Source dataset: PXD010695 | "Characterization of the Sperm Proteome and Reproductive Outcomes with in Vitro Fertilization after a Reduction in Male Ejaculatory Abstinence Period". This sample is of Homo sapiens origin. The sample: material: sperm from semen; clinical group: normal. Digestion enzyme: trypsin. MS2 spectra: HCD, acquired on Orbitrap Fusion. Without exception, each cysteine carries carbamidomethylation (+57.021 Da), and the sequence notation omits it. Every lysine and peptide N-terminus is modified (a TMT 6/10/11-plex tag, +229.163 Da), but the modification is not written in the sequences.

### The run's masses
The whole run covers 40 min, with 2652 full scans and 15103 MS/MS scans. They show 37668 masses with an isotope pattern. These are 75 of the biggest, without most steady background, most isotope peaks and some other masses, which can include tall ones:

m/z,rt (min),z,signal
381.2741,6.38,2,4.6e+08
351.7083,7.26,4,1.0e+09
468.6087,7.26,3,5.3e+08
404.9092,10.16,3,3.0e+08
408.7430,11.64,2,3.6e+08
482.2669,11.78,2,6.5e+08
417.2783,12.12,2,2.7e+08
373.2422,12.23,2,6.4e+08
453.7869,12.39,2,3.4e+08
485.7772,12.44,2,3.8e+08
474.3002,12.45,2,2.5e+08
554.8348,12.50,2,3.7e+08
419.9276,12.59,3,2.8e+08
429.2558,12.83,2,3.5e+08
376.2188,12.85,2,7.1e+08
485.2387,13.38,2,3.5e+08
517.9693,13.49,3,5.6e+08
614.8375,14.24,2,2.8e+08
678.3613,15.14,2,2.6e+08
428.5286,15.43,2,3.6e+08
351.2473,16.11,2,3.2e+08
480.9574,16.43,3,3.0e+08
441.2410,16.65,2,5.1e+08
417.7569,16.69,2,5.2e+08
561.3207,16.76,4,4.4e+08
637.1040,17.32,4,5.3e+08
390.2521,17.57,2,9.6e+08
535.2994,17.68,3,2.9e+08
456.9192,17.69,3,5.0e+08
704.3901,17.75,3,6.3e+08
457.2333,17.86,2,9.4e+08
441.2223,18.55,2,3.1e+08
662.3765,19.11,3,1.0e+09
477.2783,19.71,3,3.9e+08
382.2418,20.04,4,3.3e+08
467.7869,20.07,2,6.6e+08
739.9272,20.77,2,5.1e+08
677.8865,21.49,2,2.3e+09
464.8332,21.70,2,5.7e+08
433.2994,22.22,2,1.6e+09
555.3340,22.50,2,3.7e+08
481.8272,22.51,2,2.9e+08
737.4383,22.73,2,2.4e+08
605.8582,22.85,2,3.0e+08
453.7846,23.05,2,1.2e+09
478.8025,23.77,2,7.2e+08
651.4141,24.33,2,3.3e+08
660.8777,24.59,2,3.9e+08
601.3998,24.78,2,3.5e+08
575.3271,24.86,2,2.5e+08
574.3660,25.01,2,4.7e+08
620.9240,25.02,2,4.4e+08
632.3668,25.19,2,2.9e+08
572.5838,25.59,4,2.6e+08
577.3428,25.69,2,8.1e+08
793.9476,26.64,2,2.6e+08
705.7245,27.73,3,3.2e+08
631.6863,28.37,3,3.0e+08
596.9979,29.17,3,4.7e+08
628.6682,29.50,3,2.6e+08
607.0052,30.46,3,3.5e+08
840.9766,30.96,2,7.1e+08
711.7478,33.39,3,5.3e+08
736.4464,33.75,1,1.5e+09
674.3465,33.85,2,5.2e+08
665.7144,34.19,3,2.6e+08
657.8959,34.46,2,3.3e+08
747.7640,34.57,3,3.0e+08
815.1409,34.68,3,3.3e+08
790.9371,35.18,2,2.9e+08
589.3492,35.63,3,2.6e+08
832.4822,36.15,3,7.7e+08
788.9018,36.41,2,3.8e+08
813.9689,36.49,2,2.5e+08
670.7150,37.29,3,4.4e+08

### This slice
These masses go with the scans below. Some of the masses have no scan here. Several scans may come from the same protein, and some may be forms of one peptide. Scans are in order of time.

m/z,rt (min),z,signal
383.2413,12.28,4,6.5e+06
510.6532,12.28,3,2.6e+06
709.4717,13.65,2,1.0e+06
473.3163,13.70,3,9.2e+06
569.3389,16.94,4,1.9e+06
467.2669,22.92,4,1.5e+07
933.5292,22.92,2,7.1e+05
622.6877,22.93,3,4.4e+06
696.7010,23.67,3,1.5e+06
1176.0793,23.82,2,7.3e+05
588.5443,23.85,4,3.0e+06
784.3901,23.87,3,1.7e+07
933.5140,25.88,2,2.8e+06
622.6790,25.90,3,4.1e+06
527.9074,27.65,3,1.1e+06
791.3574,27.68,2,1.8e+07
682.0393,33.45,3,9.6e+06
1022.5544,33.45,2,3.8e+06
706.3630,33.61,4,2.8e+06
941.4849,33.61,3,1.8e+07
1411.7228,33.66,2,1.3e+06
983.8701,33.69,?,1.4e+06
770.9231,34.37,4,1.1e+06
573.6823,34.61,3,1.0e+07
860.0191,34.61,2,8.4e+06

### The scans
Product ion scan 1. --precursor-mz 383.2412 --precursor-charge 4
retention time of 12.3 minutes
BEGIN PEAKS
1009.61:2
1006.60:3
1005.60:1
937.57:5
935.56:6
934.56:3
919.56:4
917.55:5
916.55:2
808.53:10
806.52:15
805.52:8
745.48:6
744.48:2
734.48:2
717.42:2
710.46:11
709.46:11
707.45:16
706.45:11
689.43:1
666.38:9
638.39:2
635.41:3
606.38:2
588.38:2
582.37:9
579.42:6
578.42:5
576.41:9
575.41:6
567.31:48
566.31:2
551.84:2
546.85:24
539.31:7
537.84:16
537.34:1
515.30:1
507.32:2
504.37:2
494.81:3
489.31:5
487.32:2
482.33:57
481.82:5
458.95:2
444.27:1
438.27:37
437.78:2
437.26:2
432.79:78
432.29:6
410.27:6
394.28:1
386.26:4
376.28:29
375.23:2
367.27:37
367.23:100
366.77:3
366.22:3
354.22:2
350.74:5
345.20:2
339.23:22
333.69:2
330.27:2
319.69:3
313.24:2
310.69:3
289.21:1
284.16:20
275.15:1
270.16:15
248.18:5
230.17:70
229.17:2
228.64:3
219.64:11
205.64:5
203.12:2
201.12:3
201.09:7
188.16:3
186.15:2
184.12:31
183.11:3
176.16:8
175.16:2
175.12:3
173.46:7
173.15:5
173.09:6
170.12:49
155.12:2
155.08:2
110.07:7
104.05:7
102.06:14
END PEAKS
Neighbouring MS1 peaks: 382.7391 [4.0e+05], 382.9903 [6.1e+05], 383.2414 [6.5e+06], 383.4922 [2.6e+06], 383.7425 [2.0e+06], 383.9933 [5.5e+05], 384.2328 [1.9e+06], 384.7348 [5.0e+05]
Peptide: HAEVMKK
Certainty: 99%
Source protein: Ubiquitin-like-conjugating enzyme ATG3 (ATG3, Q9NT62)
Explained peaks: 102.06 immonium E; 104.05 immonium M; 110.07 immonium H; 173.09 internal AE-CO; 184.12 b1^2; 201.09 internal AE; 219.64 b2^2; 230.17 whole tag; 275.15 b3-H2O^2; 284.16 b3^2; 333.69 b4^2; 339.23 a1; 367.23 b1; 367.27 y2^2; 376.28 y1; 410.27 a2; 432.79 y3^2; 438.27 b2; 482.33 y4^2; 489.31 internal MK; 537.84 y5-H2O^2; 539.31 a3; 546.85 y5^2; 567.31 b3; 582.37 y6^2; 588.38 internal VMK; 638.39 a4; 666.38 b4; 717.42 internal EVMK

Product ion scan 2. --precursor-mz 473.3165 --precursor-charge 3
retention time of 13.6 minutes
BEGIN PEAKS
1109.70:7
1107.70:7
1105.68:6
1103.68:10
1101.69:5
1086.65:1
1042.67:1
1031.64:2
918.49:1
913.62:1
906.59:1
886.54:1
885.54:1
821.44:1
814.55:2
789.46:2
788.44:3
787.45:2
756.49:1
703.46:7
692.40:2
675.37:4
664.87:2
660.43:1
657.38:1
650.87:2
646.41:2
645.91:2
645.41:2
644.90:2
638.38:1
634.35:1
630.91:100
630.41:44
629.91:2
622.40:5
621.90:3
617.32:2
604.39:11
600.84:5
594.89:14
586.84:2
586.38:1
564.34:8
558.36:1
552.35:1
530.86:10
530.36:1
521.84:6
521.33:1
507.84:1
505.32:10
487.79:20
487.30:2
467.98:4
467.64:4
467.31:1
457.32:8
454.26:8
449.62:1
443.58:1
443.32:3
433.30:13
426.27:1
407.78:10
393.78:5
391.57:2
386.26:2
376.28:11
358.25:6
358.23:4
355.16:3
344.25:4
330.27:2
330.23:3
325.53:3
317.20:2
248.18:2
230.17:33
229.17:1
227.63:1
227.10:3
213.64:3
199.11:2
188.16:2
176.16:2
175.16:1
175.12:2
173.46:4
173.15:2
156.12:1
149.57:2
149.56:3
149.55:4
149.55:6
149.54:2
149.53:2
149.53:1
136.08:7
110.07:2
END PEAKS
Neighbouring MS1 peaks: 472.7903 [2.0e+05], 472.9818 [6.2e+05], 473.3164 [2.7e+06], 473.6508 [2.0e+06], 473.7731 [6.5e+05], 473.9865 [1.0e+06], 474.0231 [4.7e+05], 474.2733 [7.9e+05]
Peptide: GAKVVEK
Certainty: 95%
Source protein: UDP-N-acetylhexosamine pyrophosphorylase (UAP1, Q16222) (or a close relative)
Explained peaks: 230.17 whole tag; 330.23 a2; 358.23 b2; 358.25 b3^2; 376.28 y1; 407.78 b4^2; 457.32 b5^2; 467.31 parent-H2O^3; 467.64 parent-NH3^3; 467.98 parent-NH3^3 iso1; 505.32 y2; 521.84 b6^2; 530.86 y5^2; 586.38 y3-H2O; 604.39 y3; 703.46 y4; 814.55 b4; 913.62 b5; 1042.67 b6

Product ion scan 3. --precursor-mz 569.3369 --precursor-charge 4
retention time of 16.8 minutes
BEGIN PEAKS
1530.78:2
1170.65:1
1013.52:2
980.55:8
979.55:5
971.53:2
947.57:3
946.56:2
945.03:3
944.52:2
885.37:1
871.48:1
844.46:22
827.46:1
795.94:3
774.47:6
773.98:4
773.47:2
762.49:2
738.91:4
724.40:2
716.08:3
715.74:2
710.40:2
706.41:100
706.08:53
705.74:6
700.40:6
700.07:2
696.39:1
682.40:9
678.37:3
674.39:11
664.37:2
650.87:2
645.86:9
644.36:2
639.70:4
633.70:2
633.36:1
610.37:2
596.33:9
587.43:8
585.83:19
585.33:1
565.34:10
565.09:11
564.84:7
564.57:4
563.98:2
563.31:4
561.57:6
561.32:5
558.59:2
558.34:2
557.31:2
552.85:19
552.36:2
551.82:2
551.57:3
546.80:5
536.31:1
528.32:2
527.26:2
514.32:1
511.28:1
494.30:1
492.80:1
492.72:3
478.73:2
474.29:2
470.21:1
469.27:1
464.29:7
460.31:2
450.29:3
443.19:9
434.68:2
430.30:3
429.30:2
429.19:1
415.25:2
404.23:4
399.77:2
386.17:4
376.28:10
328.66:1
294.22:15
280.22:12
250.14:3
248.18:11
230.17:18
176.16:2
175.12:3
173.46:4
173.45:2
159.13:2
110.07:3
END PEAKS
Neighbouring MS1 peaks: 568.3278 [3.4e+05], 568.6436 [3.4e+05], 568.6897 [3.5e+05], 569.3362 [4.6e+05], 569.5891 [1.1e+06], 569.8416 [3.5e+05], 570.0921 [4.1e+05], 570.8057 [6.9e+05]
Peptide: KPNEGADGQWKK
Certainty: 90%
Source protein: SERPINE1 mRNA-binding protein 1 (SERBP1, Q8NC51)
Explained peaks: 230.17 whole tag; 294.22 b1^2; 376.28 y1; 399.77 b3^2; 460.31 y3^2; 464.29 b4^2; 492.80 b5^2; 528.32 b6^2; 552.85 y5^2; 563.31 y11^3; 564.84 parent-H2O^4; 565.09 parent-NH3^4; 565.34 parent-NH3^4 iso1; 585.83 b7^2; 587.43 b1; 610.37 y6^2; 633.70 b11^3; 674.39 y8^2; 678.37 b9^2; 738.91 y9^2; 795.94 y10^2; 844.46 y11^2; 1170.65 b7

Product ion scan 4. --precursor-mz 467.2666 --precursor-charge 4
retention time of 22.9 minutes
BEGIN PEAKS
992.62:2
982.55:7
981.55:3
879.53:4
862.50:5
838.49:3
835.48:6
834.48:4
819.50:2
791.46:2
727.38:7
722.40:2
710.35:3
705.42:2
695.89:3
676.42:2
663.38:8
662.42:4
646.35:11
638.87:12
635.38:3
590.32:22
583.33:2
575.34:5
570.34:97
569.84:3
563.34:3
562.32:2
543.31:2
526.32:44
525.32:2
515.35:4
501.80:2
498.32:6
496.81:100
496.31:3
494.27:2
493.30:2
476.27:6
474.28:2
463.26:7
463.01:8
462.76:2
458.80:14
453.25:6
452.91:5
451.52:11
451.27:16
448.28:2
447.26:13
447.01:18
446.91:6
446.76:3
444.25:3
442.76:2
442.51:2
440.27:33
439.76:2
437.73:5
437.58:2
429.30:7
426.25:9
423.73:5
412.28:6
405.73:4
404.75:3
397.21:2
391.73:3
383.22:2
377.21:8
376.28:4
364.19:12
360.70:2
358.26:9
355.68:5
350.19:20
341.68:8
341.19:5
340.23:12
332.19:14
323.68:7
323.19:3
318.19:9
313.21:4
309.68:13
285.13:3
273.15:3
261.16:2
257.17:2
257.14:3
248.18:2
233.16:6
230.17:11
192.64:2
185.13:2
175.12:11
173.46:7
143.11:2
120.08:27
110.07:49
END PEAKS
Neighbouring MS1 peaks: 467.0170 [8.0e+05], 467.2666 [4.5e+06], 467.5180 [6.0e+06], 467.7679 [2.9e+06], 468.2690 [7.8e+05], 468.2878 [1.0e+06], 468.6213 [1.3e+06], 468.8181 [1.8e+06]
Peptide: M[Oxidation]VNHFIAEFKR
Certainty: 99%
Source protein: Heat shock cognate 71 kDa protein (HSPA8, P11142)
Explained peaks: 110.07 immonium H; 120.08 immonium F; 175.12 y1; 185.13 internal IA; 230.17 whole tag; 233.16 internal FI-CO; 257.14 internal HF-CO; 261.16 internal FI; 285.13 internal HF; 340.23 y3^2; 355.68 b4-NH3^2; 364.19 b4^2; 377.21 b1; 404.75 y4^2; 412.28 b2-CH4SO; 426.25 y8^3; 437.73 b5^2; 440.27 y5^2; 448.28 a2; 451.27 parent-CH4SO^4; 451.52 parent-CH4SO^4 iso1; 462.76 parent-H2O^4; 463.01 parent-NH3^4; 463.26 parent-NH3^4 iso1; 476.27 b2; 494.27 b6^2; 496.81 y6^2; 515.35 y2-NH3; 526.32 b3-CH4SO; 562.32 a3; 570.34 y7^2; 590.32 b3; 638.87 y8^2; 662.42 y3-NH3; 663.38 b4-CH4SO; 695.89 y9^2; 705.42 internal AEFK; 710.35 b4-NH3; 727.38 b4; 791.46 y4-NH3; 862.50 y5-NH3; 879.53 y5; 992.62 y6

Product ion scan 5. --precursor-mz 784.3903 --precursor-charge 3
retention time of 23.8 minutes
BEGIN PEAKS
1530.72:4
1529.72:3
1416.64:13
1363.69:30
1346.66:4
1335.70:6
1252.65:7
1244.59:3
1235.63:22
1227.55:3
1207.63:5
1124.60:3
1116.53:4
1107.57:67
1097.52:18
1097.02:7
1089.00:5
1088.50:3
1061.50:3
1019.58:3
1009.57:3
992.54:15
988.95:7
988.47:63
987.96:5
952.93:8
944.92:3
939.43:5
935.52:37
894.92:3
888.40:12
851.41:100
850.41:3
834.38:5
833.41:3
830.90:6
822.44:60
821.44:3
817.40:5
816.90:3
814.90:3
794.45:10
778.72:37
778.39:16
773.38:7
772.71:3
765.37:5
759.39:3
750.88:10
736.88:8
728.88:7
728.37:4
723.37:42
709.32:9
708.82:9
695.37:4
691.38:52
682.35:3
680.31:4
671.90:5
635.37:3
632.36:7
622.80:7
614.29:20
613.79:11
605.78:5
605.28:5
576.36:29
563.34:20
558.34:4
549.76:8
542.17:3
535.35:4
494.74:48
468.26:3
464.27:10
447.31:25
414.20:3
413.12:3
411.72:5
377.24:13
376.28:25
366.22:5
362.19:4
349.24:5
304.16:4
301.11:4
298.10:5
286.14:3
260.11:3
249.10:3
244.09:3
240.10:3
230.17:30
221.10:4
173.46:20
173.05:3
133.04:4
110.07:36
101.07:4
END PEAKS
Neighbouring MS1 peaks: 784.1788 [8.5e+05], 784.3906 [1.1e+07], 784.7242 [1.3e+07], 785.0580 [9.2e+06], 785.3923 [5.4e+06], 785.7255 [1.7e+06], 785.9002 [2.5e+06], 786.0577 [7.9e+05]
Peptide: FSVCVLGDQQHCDEAK
Certainty: 99%
Source protein: Large ribosomal subunit protein uL1 (RPL10A, P62906)
Explained peaks: 101.07 immonium Q; 110.07 immonium H; 133.04 immonium C(cam); 173.05 internal GD; 230.17 whole tag; 244.09 internal DQ; 260.11 internal VC; 286.14 internal LGD; 298.10 internal HC; 301.11 internal GDQ; 349.24 a1; 376.28 y1; 377.24 b1; 413.12 internal HCD; 414.20 internal LGDQ; 447.31 y2; 464.27 b2; 494.74 y6^2; 535.35 a3; 542.17 internal HCDE; 549.76 y7-H2O^2; 558.34 y3-H2O; 563.34 b3; 576.36 y3; 613.79 y8-H2O^2; 614.29 y8-NH3^2; 622.80 y8^2; 680.31 y9^2; 691.38 y4; 695.37 a4; 708.82 y10^2; 709.32 y10^2 iso1; 723.37 b4; 750.88 b11^2; 765.37 y11^2; 778.39 parent-H2O^3; 778.72 parent-NH3^3; 794.45 a5; 814.90 y12^2; 822.44 b5; 830.90 b12^2; 833.41 y5-H2O; 834.38 y5-NH3; 851.41 y5; 888.40 b13^2; 894.92 y13^2; 935.52 b6; 952.93 b14^2; 987.96 y15^2; 988.47 y6; 992.54 b7; 1107.57 b8; 1116.53 y7; 1207.63 a9; 1227.55 y8-NH3; 1235.63 b9; 1244.59 y8; 1335.70 a10; 1346.66 b10-NH3; 1363.69 b10; 1416.64 y10; 1529.72 y11; 1530.72 y11 iso1

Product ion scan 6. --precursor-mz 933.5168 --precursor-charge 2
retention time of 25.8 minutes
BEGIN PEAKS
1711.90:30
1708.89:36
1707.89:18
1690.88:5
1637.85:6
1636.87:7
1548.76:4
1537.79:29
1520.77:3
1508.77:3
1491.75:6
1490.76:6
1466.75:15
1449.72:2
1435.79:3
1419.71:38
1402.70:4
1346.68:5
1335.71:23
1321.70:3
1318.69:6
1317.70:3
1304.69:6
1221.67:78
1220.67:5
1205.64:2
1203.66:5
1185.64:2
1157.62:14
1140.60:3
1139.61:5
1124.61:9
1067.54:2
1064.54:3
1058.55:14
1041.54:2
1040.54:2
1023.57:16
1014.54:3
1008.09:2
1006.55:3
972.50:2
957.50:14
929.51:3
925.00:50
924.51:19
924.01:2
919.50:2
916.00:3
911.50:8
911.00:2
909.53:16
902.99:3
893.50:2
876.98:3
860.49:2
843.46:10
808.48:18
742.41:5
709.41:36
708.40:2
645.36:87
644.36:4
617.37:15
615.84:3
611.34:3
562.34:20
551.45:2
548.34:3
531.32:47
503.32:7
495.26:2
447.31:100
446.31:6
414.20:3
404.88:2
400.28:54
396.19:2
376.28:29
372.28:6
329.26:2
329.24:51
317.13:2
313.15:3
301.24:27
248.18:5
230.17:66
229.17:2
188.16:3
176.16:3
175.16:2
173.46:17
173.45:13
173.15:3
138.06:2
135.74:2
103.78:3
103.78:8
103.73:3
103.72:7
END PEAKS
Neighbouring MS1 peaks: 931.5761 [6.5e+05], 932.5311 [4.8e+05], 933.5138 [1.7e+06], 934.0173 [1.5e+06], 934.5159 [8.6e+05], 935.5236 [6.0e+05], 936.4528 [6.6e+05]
Peptide: VAMNPTNTVFDAK
Certainty: 99%
Source protein: Heat shock cognate 71 kDa protein (HSPA8, P11142)
Explained peaks: 230.17 whole tag; 301.24 a1; 313.15 internal NPT; 317.13 internal AMN; 329.24 b1; 372.28 a2; 376.28 y1; 400.28 b2; 414.20 internal PTNT; 447.31 y2; 503.32 a3; 531.32 b3; 562.34 y3; 611.34 y9^2; 617.37 a4; 645.36 b4; 709.41 y4; 742.41 b5; 808.48 y5; 843.46 b6; 909.53 y6; 924.51 parent-H2O^2; 925.00 parent-NH3^2; 929.51 a7; 957.50 b7; 1023.57 y7; 1040.54 b8-H2O; 1041.54 b8-H2O iso1; 1058.55 b8; 1124.61 y8; 1139.61 b9-H2O; 1140.60 b9-NH3; 1157.62 b9; 1203.66 y9-H2O; 1221.67 y9; 1304.69 b10; 1317.70 y10-H2O; 1318.69 y10-NH3; 1335.71 y10; 1402.70 b11-NH3; 1419.71 b11; 1449.72 y11-NH3; 1466.75 y11; 1490.76 b12; 1491.75 b12 iso1; 1520.77 y12-NH3; 1537.79 y12

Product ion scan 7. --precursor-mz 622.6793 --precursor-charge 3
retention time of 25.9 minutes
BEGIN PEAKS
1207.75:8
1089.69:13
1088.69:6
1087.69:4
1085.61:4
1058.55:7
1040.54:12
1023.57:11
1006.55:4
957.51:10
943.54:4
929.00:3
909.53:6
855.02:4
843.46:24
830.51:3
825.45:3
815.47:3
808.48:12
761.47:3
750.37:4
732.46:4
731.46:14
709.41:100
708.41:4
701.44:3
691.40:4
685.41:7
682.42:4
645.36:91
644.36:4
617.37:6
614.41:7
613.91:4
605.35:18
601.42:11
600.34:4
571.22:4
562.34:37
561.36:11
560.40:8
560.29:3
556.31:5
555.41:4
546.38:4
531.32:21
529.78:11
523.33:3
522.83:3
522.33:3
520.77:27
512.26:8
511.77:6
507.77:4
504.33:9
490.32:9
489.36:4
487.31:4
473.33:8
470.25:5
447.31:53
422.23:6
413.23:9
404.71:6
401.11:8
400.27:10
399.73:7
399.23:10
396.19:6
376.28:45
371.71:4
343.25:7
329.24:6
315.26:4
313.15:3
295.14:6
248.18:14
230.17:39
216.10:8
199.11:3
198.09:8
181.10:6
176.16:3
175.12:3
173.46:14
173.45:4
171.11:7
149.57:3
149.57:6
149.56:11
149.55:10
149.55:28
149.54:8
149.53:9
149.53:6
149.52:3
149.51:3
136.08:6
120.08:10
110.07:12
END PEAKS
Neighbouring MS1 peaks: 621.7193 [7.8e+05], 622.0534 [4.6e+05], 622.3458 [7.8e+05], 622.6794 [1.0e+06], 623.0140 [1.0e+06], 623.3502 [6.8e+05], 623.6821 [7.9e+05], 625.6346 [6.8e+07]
The same neutral mass as scan 6, in a different charge state and at about the same time. Shared peaks include scan 6's b8, y1, y2, y3, y4, y5, y6 and y7.
Peptide: VAMNPTNTVFDAK
Certainty: 99%
Source protein: Heat shock cognate 71 kDa protein (HSPA8, P11142)
Explained peaks: 120.08 immonium F; 171.11 internal PT-CO; 181.10 internal PT-H2O; 198.09 internal TN-H2O; 199.11 internal PT; 216.10 internal TN; 230.17 whole tag; 295.14 internal NPT-H2O; 313.15 internal NPT; 329.24 b1; 376.28 y1; 400.27 b2; 447.31 y2; 531.32 b3; 562.34 y3; 617.37 a4; 645.36 b4; 691.40 y4-H2O; 709.41 y4; 808.48 y5; 815.47 a6; 825.45 b6-H2O; 843.46 b6; 909.53 y6; 957.51 b7; 1006.55 y7-NH3; 1023.57 y7; 1040.54 b8-H2O; 1058.55 b8

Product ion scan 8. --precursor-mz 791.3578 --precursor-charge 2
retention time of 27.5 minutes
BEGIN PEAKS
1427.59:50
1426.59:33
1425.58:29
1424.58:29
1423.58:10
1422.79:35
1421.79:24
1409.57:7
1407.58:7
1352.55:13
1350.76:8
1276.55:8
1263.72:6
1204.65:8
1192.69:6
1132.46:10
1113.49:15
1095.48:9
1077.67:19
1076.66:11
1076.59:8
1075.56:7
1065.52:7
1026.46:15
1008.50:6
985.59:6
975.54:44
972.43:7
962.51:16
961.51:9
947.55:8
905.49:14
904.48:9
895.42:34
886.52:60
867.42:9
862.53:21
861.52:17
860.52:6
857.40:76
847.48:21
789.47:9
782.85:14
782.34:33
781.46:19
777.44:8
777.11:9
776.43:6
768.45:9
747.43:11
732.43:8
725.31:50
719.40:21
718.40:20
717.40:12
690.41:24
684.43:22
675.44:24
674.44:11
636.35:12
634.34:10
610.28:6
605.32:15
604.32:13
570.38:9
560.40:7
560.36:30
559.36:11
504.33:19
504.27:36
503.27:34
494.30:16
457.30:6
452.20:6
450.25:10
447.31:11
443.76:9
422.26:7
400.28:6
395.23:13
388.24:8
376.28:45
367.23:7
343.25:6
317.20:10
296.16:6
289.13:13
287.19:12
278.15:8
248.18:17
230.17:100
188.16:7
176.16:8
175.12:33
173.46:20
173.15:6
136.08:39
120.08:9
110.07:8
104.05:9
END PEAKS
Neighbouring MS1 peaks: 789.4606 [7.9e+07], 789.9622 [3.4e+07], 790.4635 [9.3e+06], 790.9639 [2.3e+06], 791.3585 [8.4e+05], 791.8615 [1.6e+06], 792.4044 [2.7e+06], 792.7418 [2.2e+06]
Peptide: GYCN[Deamidated]GLMSYMR
Certainty: 99%
Source protein: Probable inactive ribonuclease-like protein 13 (RNASE13, Q5GAN3)
Explained peaks: 104.05 immonium M; 136.08 immonium Y; 175.12 y1; 230.17 whole tag; 287.19 b1; 289.13 y2-NH3; 422.26 a2; 450.25 b2; 452.20 y3-NH3; 610.28 b3; 725.31 b4; 782.34 b5; 857.40 y7; 867.42 a6; 895.42 b6; 972.43 y8; 1026.46 b7; 1095.48 b8-H2O; 1113.49 b8; 1132.46 y9; 1276.55 b9

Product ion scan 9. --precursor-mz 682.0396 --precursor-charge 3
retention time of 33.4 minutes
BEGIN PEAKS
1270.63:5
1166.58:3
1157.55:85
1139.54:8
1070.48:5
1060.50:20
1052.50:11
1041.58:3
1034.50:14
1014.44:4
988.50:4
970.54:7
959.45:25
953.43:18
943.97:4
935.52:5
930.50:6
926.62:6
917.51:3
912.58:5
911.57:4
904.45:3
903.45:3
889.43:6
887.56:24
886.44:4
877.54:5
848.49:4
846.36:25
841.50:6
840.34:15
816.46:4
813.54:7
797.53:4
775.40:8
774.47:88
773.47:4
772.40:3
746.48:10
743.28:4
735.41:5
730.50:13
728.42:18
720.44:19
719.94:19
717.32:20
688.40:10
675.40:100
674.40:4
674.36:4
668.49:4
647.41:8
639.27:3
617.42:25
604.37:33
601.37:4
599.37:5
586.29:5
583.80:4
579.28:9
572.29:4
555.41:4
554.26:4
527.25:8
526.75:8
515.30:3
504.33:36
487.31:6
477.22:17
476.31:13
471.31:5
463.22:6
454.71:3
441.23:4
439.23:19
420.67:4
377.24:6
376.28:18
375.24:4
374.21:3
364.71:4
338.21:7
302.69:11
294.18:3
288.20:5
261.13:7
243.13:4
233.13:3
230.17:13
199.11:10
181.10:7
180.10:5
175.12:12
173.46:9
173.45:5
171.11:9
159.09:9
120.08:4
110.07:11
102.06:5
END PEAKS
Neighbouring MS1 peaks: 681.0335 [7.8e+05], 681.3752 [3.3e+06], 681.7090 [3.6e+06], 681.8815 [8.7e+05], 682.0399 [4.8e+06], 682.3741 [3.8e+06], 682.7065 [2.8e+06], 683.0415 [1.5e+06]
Peptide: FVQAVIPTIEYDYTR
Certainty: 99%
Source protein: Ubiquitin-like-conjugating enzyme ATG3 (ATG3, Q9NT62)
Explained peaks: 102.06 immonium E; 120.08 immonium F; 171.11 internal AV; 175.12 y1; 181.10 internal PT-H2O; 199.11 internal PT; 230.17 whole tag; 243.13 internal IE; 377.24 b1; 439.23 y3; 441.23 internal PTIE; 476.31 b2; 554.26 y4; 579.28 y9^2; 604.37 b3; 647.41 a4; 675.40 b4; 717.32 y5; 746.48 a5; 774.47 b5; 846.36 y6; 887.56 b6; 959.45 y7; 1060.50 y8; 1139.54 y9-H2O; 1157.55 y9; 1270.63 y10

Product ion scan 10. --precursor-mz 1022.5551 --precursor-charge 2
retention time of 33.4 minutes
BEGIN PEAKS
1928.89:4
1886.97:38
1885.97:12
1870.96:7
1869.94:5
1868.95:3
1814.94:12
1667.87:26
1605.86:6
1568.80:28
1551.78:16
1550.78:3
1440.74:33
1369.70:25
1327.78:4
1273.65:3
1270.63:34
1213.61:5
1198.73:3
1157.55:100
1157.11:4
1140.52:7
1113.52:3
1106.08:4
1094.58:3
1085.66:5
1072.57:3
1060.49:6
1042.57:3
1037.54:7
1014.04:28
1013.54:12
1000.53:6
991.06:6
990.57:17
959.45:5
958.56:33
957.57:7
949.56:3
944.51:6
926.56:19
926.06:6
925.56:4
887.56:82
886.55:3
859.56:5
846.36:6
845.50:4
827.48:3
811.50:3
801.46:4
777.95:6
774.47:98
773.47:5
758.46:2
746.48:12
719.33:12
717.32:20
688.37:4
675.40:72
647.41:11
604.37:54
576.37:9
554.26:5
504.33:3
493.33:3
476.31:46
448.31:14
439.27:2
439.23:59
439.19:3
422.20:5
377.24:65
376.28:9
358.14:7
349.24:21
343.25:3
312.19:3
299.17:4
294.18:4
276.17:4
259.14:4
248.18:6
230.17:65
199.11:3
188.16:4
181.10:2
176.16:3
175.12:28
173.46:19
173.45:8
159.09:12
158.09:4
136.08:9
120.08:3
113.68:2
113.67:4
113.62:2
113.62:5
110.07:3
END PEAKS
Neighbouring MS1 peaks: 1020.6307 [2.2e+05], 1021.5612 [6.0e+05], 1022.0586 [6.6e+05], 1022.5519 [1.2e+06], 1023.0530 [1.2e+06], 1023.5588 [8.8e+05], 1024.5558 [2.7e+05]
Same neutral mass as scan 9, in a different charge state and at about the same time. The peaks in common include that scan's y3, y4, y5, y6, y7, y8, y9 and y10.
Peptide: FVQAVIPTIEYDYTR
Certainty: 99%
Source protein: Ubiquitin-like-conjugating enzyme ATG3 (ATG3, Q9NT62)
Explained peaks: 120.08 immonium F; 136.08 immonium Y; 158.09 y1-NH3; 175.12 y1; 181.10 internal PT-H2O; 199.11 internal PT; 230.17 whole tag; 259.14 y2-NH3; 276.17 y2; 294.18 internal IPT-H2O; 299.17 internal VQA; 312.19 internal IPT; 349.24 a1; 377.24 b1; 422.20 y3-NH3; 439.23 y3; 448.31 a2; 476.31 b2; 554.26 y4; 576.37 a3; 604.37 b3; 647.41 a4; 675.40 b4; 717.32 y5; 719.33 internal PTIEYD; 746.48 a5; 774.47 b5; 846.36 y6; 859.56 a6; 887.56 b6; 959.45 y7; 1013.54 parent-H2O^2; 1014.04 parent-NH3^2; 1060.49 y8; 1085.66 b8; 1140.52 y9-NH3; 1157.55 y9; 1198.73 b9; 1270.63 y10; 1327.78 b10; 1369.70 y11; 1440.74 y12; 1550.78 y13-H2O; 1551.78 y13-NH3; 1568.80 y13; 1605.86 b12; 1667.87 y14

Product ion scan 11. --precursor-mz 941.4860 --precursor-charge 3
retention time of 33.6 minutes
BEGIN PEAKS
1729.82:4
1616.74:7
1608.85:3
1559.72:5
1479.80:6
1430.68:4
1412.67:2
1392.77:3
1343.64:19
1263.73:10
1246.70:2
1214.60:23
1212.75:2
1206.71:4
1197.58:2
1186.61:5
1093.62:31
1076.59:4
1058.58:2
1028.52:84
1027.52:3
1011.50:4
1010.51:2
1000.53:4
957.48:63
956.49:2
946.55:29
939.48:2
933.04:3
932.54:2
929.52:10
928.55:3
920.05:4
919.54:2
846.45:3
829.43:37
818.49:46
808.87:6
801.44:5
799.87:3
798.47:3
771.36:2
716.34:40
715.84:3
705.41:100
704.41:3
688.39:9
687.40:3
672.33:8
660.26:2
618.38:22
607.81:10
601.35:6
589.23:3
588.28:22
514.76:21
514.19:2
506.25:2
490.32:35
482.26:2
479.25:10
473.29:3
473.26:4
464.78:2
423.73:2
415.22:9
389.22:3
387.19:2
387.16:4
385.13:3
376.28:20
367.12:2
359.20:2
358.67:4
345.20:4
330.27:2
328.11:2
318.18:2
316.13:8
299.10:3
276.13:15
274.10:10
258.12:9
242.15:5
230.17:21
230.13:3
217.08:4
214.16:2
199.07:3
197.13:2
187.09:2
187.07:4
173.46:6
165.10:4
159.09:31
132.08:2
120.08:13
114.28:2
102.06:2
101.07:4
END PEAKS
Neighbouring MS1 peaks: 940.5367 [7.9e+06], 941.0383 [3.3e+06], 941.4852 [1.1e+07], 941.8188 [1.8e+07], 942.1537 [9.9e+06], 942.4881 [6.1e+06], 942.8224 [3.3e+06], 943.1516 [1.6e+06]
Peptide: DQDQLQAWESEGLFQISQNK
Certainty: 99%
Source protein: UDP-N-acetylhexosamine pyrophosphorylase (UAP1, Q16222)
Explained peaks: 101.07 immonium Q; 102.06 immonium E; 120.08 immonium F; 159.09 immonium W; 187.07 internal EG; 199.07 internal ES-H2O; 214.16 internal QL-CO; 217.08 internal ES; 230.13 internal AW-CO; 230.17 whole tag; 242.15 internal QL; 258.12 internal AW; 274.10 internal SEG; 276.13 internal FQ; 316.13 internal WE; 318.18 internal GLF; 345.20 b1; 376.28 y1; 387.16 internal AWE; 389.22 internal LFQ; 464.78 y6-H2O^2; 473.26 b2; 473.29 y2-NH3; 490.32 y2; 588.28 b3; 601.35 y3-NH3; 618.38 y3; 687.40 y4-H2O; 705.41 y4; 716.34 b4; 818.49 y5; 829.43 b5; 928.55 y6-H2O; 929.52 y6-NH3; 939.48 b6-H2O; 946.55 y6; 957.48 b6; 1000.53 a7; 1010.51 b7-H2O; 1011.50 b7-NH3; 1028.52 b7; 1076.59 y7-NH3; 1093.62 y7; 1186.61 a8; 1197.58 b8-NH3; 1206.71 y8; 1214.60 b8; 1246.70 y9-NH3; 1263.73 y9; 1343.64 b9; 1392.77 y10; 1412.67 b10-H2O; 1430.68 b10; 1479.80 y11; 1559.72 b11; 1608.85 y12; 1616.74 b12; 1729.82 b13

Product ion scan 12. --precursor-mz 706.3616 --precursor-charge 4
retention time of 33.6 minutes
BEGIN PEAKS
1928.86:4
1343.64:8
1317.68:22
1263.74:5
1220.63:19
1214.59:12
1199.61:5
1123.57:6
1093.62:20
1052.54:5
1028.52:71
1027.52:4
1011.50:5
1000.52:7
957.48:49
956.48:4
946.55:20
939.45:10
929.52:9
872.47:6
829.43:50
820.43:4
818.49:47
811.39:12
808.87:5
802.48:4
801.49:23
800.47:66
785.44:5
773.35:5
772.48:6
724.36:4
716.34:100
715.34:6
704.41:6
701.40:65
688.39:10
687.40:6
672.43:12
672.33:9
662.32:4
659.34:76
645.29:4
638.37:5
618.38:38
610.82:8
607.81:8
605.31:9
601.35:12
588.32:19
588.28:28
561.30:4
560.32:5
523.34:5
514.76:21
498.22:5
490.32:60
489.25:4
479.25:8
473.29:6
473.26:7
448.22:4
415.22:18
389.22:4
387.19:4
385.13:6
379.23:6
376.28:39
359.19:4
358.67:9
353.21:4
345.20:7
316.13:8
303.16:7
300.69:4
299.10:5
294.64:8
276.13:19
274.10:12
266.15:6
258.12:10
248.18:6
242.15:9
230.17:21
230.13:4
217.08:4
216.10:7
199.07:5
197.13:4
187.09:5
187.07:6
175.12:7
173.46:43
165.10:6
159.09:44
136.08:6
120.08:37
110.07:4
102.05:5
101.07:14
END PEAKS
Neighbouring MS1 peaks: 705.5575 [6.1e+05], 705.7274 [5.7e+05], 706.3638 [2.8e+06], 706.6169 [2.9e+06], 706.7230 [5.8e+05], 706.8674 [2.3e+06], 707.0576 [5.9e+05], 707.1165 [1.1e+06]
The same neutral mass as scan 11, at another charge and at about the same time. Recurring here: scan 11's b9, y1, y2, y3, y5, y6, y7 and y9.
Peptide: DQDQLQAWESEGLFQISQNK
Certainty: 99%
Source protein: UDP-N-acetylhexosamine pyrophosphorylase (UAP1, Q16222)
Explained peaks: 101.07 immonium Q; 102.05 immonium E; 120.08 immonium F; 159.09 immonium W; 187.07 internal EG; 199.07 internal ES-H2O; 216.10 internal SQ; 217.08 internal ES; 230.13 internal AW-CO; 230.17 whole tag; 242.15 internal QL; 258.12 internal AW; 274.10 internal SEG; 276.13 internal FQ; 316.13 internal WE; 345.20 b1; 353.21 y4^2; 376.28 y1; 387.19 internal SEGL; 389.22 internal LFQ; 473.26 b2; 473.29 y2-NH3; 490.32 y2; 588.28 b3; 601.35 y3-NH3; 618.38 y3; 687.40 y4-H2O; 716.34 b4; 818.49 y5; 829.43 b5; 929.52 y6-NH3; 946.55 y6; 957.48 b6; 1000.52 a7; 1011.50 b7-NH3; 1028.52 b7; 1093.62 y7; 1214.59 b8; 1263.74 y9; 1343.64 b9

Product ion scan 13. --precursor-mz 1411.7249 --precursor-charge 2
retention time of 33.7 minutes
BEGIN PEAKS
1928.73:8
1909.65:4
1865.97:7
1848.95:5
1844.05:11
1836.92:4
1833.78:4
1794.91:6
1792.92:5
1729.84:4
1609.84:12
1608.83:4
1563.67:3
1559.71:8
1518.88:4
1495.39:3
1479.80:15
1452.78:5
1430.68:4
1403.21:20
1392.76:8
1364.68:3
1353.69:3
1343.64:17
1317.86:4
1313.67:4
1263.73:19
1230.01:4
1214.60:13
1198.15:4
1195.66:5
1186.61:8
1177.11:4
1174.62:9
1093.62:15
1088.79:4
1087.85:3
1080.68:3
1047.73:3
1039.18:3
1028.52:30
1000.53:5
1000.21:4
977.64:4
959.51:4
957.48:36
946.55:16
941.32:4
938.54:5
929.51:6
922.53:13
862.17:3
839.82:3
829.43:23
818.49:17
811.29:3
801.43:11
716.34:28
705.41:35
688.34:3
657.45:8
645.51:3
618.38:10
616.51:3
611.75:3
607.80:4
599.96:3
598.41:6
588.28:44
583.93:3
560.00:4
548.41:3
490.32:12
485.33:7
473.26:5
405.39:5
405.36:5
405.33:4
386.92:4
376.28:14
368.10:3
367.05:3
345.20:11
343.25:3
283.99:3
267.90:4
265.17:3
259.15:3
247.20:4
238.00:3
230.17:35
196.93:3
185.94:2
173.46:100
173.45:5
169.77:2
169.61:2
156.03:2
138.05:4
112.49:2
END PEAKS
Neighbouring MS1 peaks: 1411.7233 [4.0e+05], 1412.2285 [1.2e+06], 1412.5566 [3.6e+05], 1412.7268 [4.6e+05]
The same neutral mass as scan 11, at another charge and at about the same time. The peaks in common include scan 11's y4, y5, y6, y7, y9, y10, y11 and y12.
Peptide: DQDQLQAWESEGLFQISQNK
Certainty: 99%
Source protein: UDP-N-acetylhexosamine pyrophosphorylase (UAP1, Q16222)
Explained peaks: 230.17 whole tag; 345.20 b1; 376.28 y1; 473.26 b2; 490.32 y2; 588.28 b3; 618.38 y3; 705.41 y4; 716.34 b4; 801.43 a5; 818.49 y5; 829.43 b5; 946.55 y6; 957.48 b6; 1000.53 a7; 1028.52 b7; 1093.62 y7; 1186.61 a8; 1214.60 b8; 1263.73 y9; 1343.64 b9; 1392.76 y10; 1403.21 parent-NH3^2; 1430.68 b10; 1479.80 y11; 1559.71 b11; 1608.83 y12; 1729.84 b13; 1794.91 y13; 1848.95 y14-NH3; 1865.97 y14

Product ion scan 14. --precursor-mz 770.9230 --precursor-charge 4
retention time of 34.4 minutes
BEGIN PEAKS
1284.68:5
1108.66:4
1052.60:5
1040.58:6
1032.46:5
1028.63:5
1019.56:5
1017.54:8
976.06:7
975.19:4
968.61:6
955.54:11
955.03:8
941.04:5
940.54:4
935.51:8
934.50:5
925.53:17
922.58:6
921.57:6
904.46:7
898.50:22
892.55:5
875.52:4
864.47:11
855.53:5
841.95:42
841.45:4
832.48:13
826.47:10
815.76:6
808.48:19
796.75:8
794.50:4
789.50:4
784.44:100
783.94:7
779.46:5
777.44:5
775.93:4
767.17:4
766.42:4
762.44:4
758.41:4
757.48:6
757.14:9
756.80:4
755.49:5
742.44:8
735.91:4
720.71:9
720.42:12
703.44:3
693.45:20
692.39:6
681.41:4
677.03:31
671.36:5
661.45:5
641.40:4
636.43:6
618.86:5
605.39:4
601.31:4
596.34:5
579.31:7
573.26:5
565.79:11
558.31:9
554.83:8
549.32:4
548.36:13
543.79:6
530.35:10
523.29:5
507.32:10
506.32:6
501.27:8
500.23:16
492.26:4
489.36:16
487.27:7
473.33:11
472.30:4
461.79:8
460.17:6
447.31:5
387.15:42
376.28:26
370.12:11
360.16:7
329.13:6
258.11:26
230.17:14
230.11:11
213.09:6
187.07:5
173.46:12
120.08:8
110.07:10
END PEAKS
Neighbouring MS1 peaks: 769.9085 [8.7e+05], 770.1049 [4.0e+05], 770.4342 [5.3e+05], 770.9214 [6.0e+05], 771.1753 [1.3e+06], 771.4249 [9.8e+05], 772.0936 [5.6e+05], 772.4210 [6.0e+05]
Peptide: YIVN[Deamidated]GSHEANKLQDMLDGFIK
Certainty: 99%
Source protein: Eukaryotic translation initiation factor 5 (EIF5, P55010)
Explained peaks: 110.07 immonium H; 120.08 immonium F; 230.17 whole tag; 376.28 y1; 489.36 y2; 492.26 b7-H2O^2; 501.27 b7^2; 506.32 b2; 558.31 b11^3; 565.79 b8^2; 601.31 b9^2; 605.39 b3; 636.43 y3; 677.03 b14^3; 693.45 y4; 720.42 b4; 720.71 b15^3; 758.41 b16^3; 766.42 parent-H2O^4; 777.44 b5; 796.75 b17^3; 808.48 y5; 815.76 b18^3; 864.47 b6; 921.57 y6; 922.58 y6 iso1; 940.54 y12^2; 941.04 y12^2 iso1; 976.06 y13^2; 1040.58 y14^2; 1052.60 y7

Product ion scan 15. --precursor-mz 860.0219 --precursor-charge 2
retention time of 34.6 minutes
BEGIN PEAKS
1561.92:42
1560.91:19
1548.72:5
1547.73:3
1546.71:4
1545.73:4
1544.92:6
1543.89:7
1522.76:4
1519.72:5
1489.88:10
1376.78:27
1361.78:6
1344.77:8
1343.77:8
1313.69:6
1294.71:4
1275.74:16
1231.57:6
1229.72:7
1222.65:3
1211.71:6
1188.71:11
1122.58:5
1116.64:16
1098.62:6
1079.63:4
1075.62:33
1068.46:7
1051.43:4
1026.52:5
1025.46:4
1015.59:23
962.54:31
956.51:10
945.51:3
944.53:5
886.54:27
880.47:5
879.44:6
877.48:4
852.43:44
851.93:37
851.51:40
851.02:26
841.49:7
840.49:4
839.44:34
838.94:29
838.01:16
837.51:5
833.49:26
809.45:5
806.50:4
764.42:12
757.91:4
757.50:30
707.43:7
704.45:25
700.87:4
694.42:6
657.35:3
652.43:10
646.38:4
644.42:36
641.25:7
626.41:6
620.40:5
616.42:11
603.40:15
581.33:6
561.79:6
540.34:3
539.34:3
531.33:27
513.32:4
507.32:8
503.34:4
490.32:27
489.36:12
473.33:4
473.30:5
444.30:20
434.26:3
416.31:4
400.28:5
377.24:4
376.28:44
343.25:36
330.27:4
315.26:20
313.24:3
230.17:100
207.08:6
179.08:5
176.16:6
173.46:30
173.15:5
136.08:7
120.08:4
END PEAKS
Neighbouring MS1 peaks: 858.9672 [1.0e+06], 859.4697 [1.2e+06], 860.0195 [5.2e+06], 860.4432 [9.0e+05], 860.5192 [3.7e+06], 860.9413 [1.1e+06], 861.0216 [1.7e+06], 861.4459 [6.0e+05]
Peptide: LTSLLEETLNK
Certainty: 99%
Source protein: Nuclear receptor-binding protein (NRBP1, Q9UHY1)
Explained peaks: 230.17 whole tag; 315.26 a1; 343.25 b1; 376.28 y1; 416.31 a2; 444.30 b2; 473.30 y2-NH3; 490.32 y2; 503.34 a3; 513.32 b3-H2O; 531.33 b3; 603.40 y3; 616.42 a4; 626.41 b4-H2O; 644.42 b4; 704.45 y4; 757.50 b5; 833.49 y5; 851.02 parent-H2O^2; 851.51 parent-NH3^2; 886.54 b6; 944.53 y6-H2O; 945.51 y6-NH3; 962.54 y6; 1015.59 b7; 1075.62 y7; 1098.62 b8-H2O; 1116.64 b8; 1188.71 y8; 1211.71 b9-H2O; 1229.72 b9; 1275.74 y9; 1343.77 b10; 1376.78 y10
Likely interfering peptide: GLM[Oxidation]VYANQVASDMM[Oxidation]VSLMK (3+), giving 400.28 b2; 507.32 y2; 620.40 y3; 646.38 b4; 707.43 y4; 806.50 y5; 809.45 b5; 1122.58 b8

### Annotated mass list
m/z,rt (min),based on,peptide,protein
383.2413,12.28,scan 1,HAEVMKK,ATG3
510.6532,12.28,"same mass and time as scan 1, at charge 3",HAEVMKK,ATG3
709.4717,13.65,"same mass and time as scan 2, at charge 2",GAKVVEK,UAP1 (or a close relative)
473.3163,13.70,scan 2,GAKVVEK,UAP1 (or a close relative)
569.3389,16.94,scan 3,KPNEGADGQWKK,SERBP1
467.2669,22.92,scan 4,M[Oxidation]VNHFIAEFKR,HSPA8
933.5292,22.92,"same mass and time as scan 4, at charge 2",M[Oxidation]VNHFIAEFKR,HSPA8
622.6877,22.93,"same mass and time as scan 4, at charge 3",M[Oxidation]VNHFIAEFKR,HSPA8
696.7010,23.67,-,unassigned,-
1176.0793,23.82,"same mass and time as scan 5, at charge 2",FSVCVLGDQQHCDEAK,RPL10A
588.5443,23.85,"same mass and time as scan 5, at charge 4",FSVCVLGDQQHCDEAK,RPL10A
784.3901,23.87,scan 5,FSVCVLGDQQHCDEAK,RPL10A
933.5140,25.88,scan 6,VAMNPTNTVFDAK,HSPA8
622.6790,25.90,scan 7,VAMNPTNTVFDAK,HSPA8
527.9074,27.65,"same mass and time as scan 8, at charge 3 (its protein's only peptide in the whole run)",GYCN[Deamidated]GLMSYMR,RNASE13 (rests on one peptide)
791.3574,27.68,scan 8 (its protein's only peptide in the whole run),GYCN[Deamidated]GLMSYMR,RNASE13 (rests on one peptide)
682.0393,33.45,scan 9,FVQAVIPTIEYDYTR,ATG3
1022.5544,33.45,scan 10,FVQAVIPTIEYDYTR,ATG3
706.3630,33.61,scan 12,DQDQLQAWESEGLFQISQNK,UAP1
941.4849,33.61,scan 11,DQDQLQAWESEGLFQISQNK,UAP1
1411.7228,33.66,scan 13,DQDQLQAWESEGLFQISQNK,UAP1
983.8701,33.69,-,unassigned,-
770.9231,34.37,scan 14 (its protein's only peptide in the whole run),YIVN[Deamidated]GSHEANKLQDMLDGFIK,EIF5 (rests on one peptide)
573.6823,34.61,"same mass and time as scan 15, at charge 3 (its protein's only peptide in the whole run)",LTSLLEETLNK,NRBP1 (rests on one peptide)
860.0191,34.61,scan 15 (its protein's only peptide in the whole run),LTSLLEETLNK,NRBP1 (rests on one peptide)

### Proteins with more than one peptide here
- Scans 1, 9 and 10: 2 peptides of Ubiquitin-like-conjugating enzyme ATG3 (ATG3, Q9NT62). These scans cover residues 266-272 and 296-310 of its 314 residues.
- Scans 2, 11, 12 and 13: 2 peptides of UDP-N-acetylhexosamine pyrophosphorylase (UAP1, Q16222). These scans cover residues 83-102 and 276-282 of its 522 residues. 1 of the peptides could also come from a close relative.
- Scans 4, 6 and 7: 2 peptides of Heat shock cognate 71 kDa protein (HSPA8, P11142). These scans cover residues 59-71 and 237-247 of its 646 residues.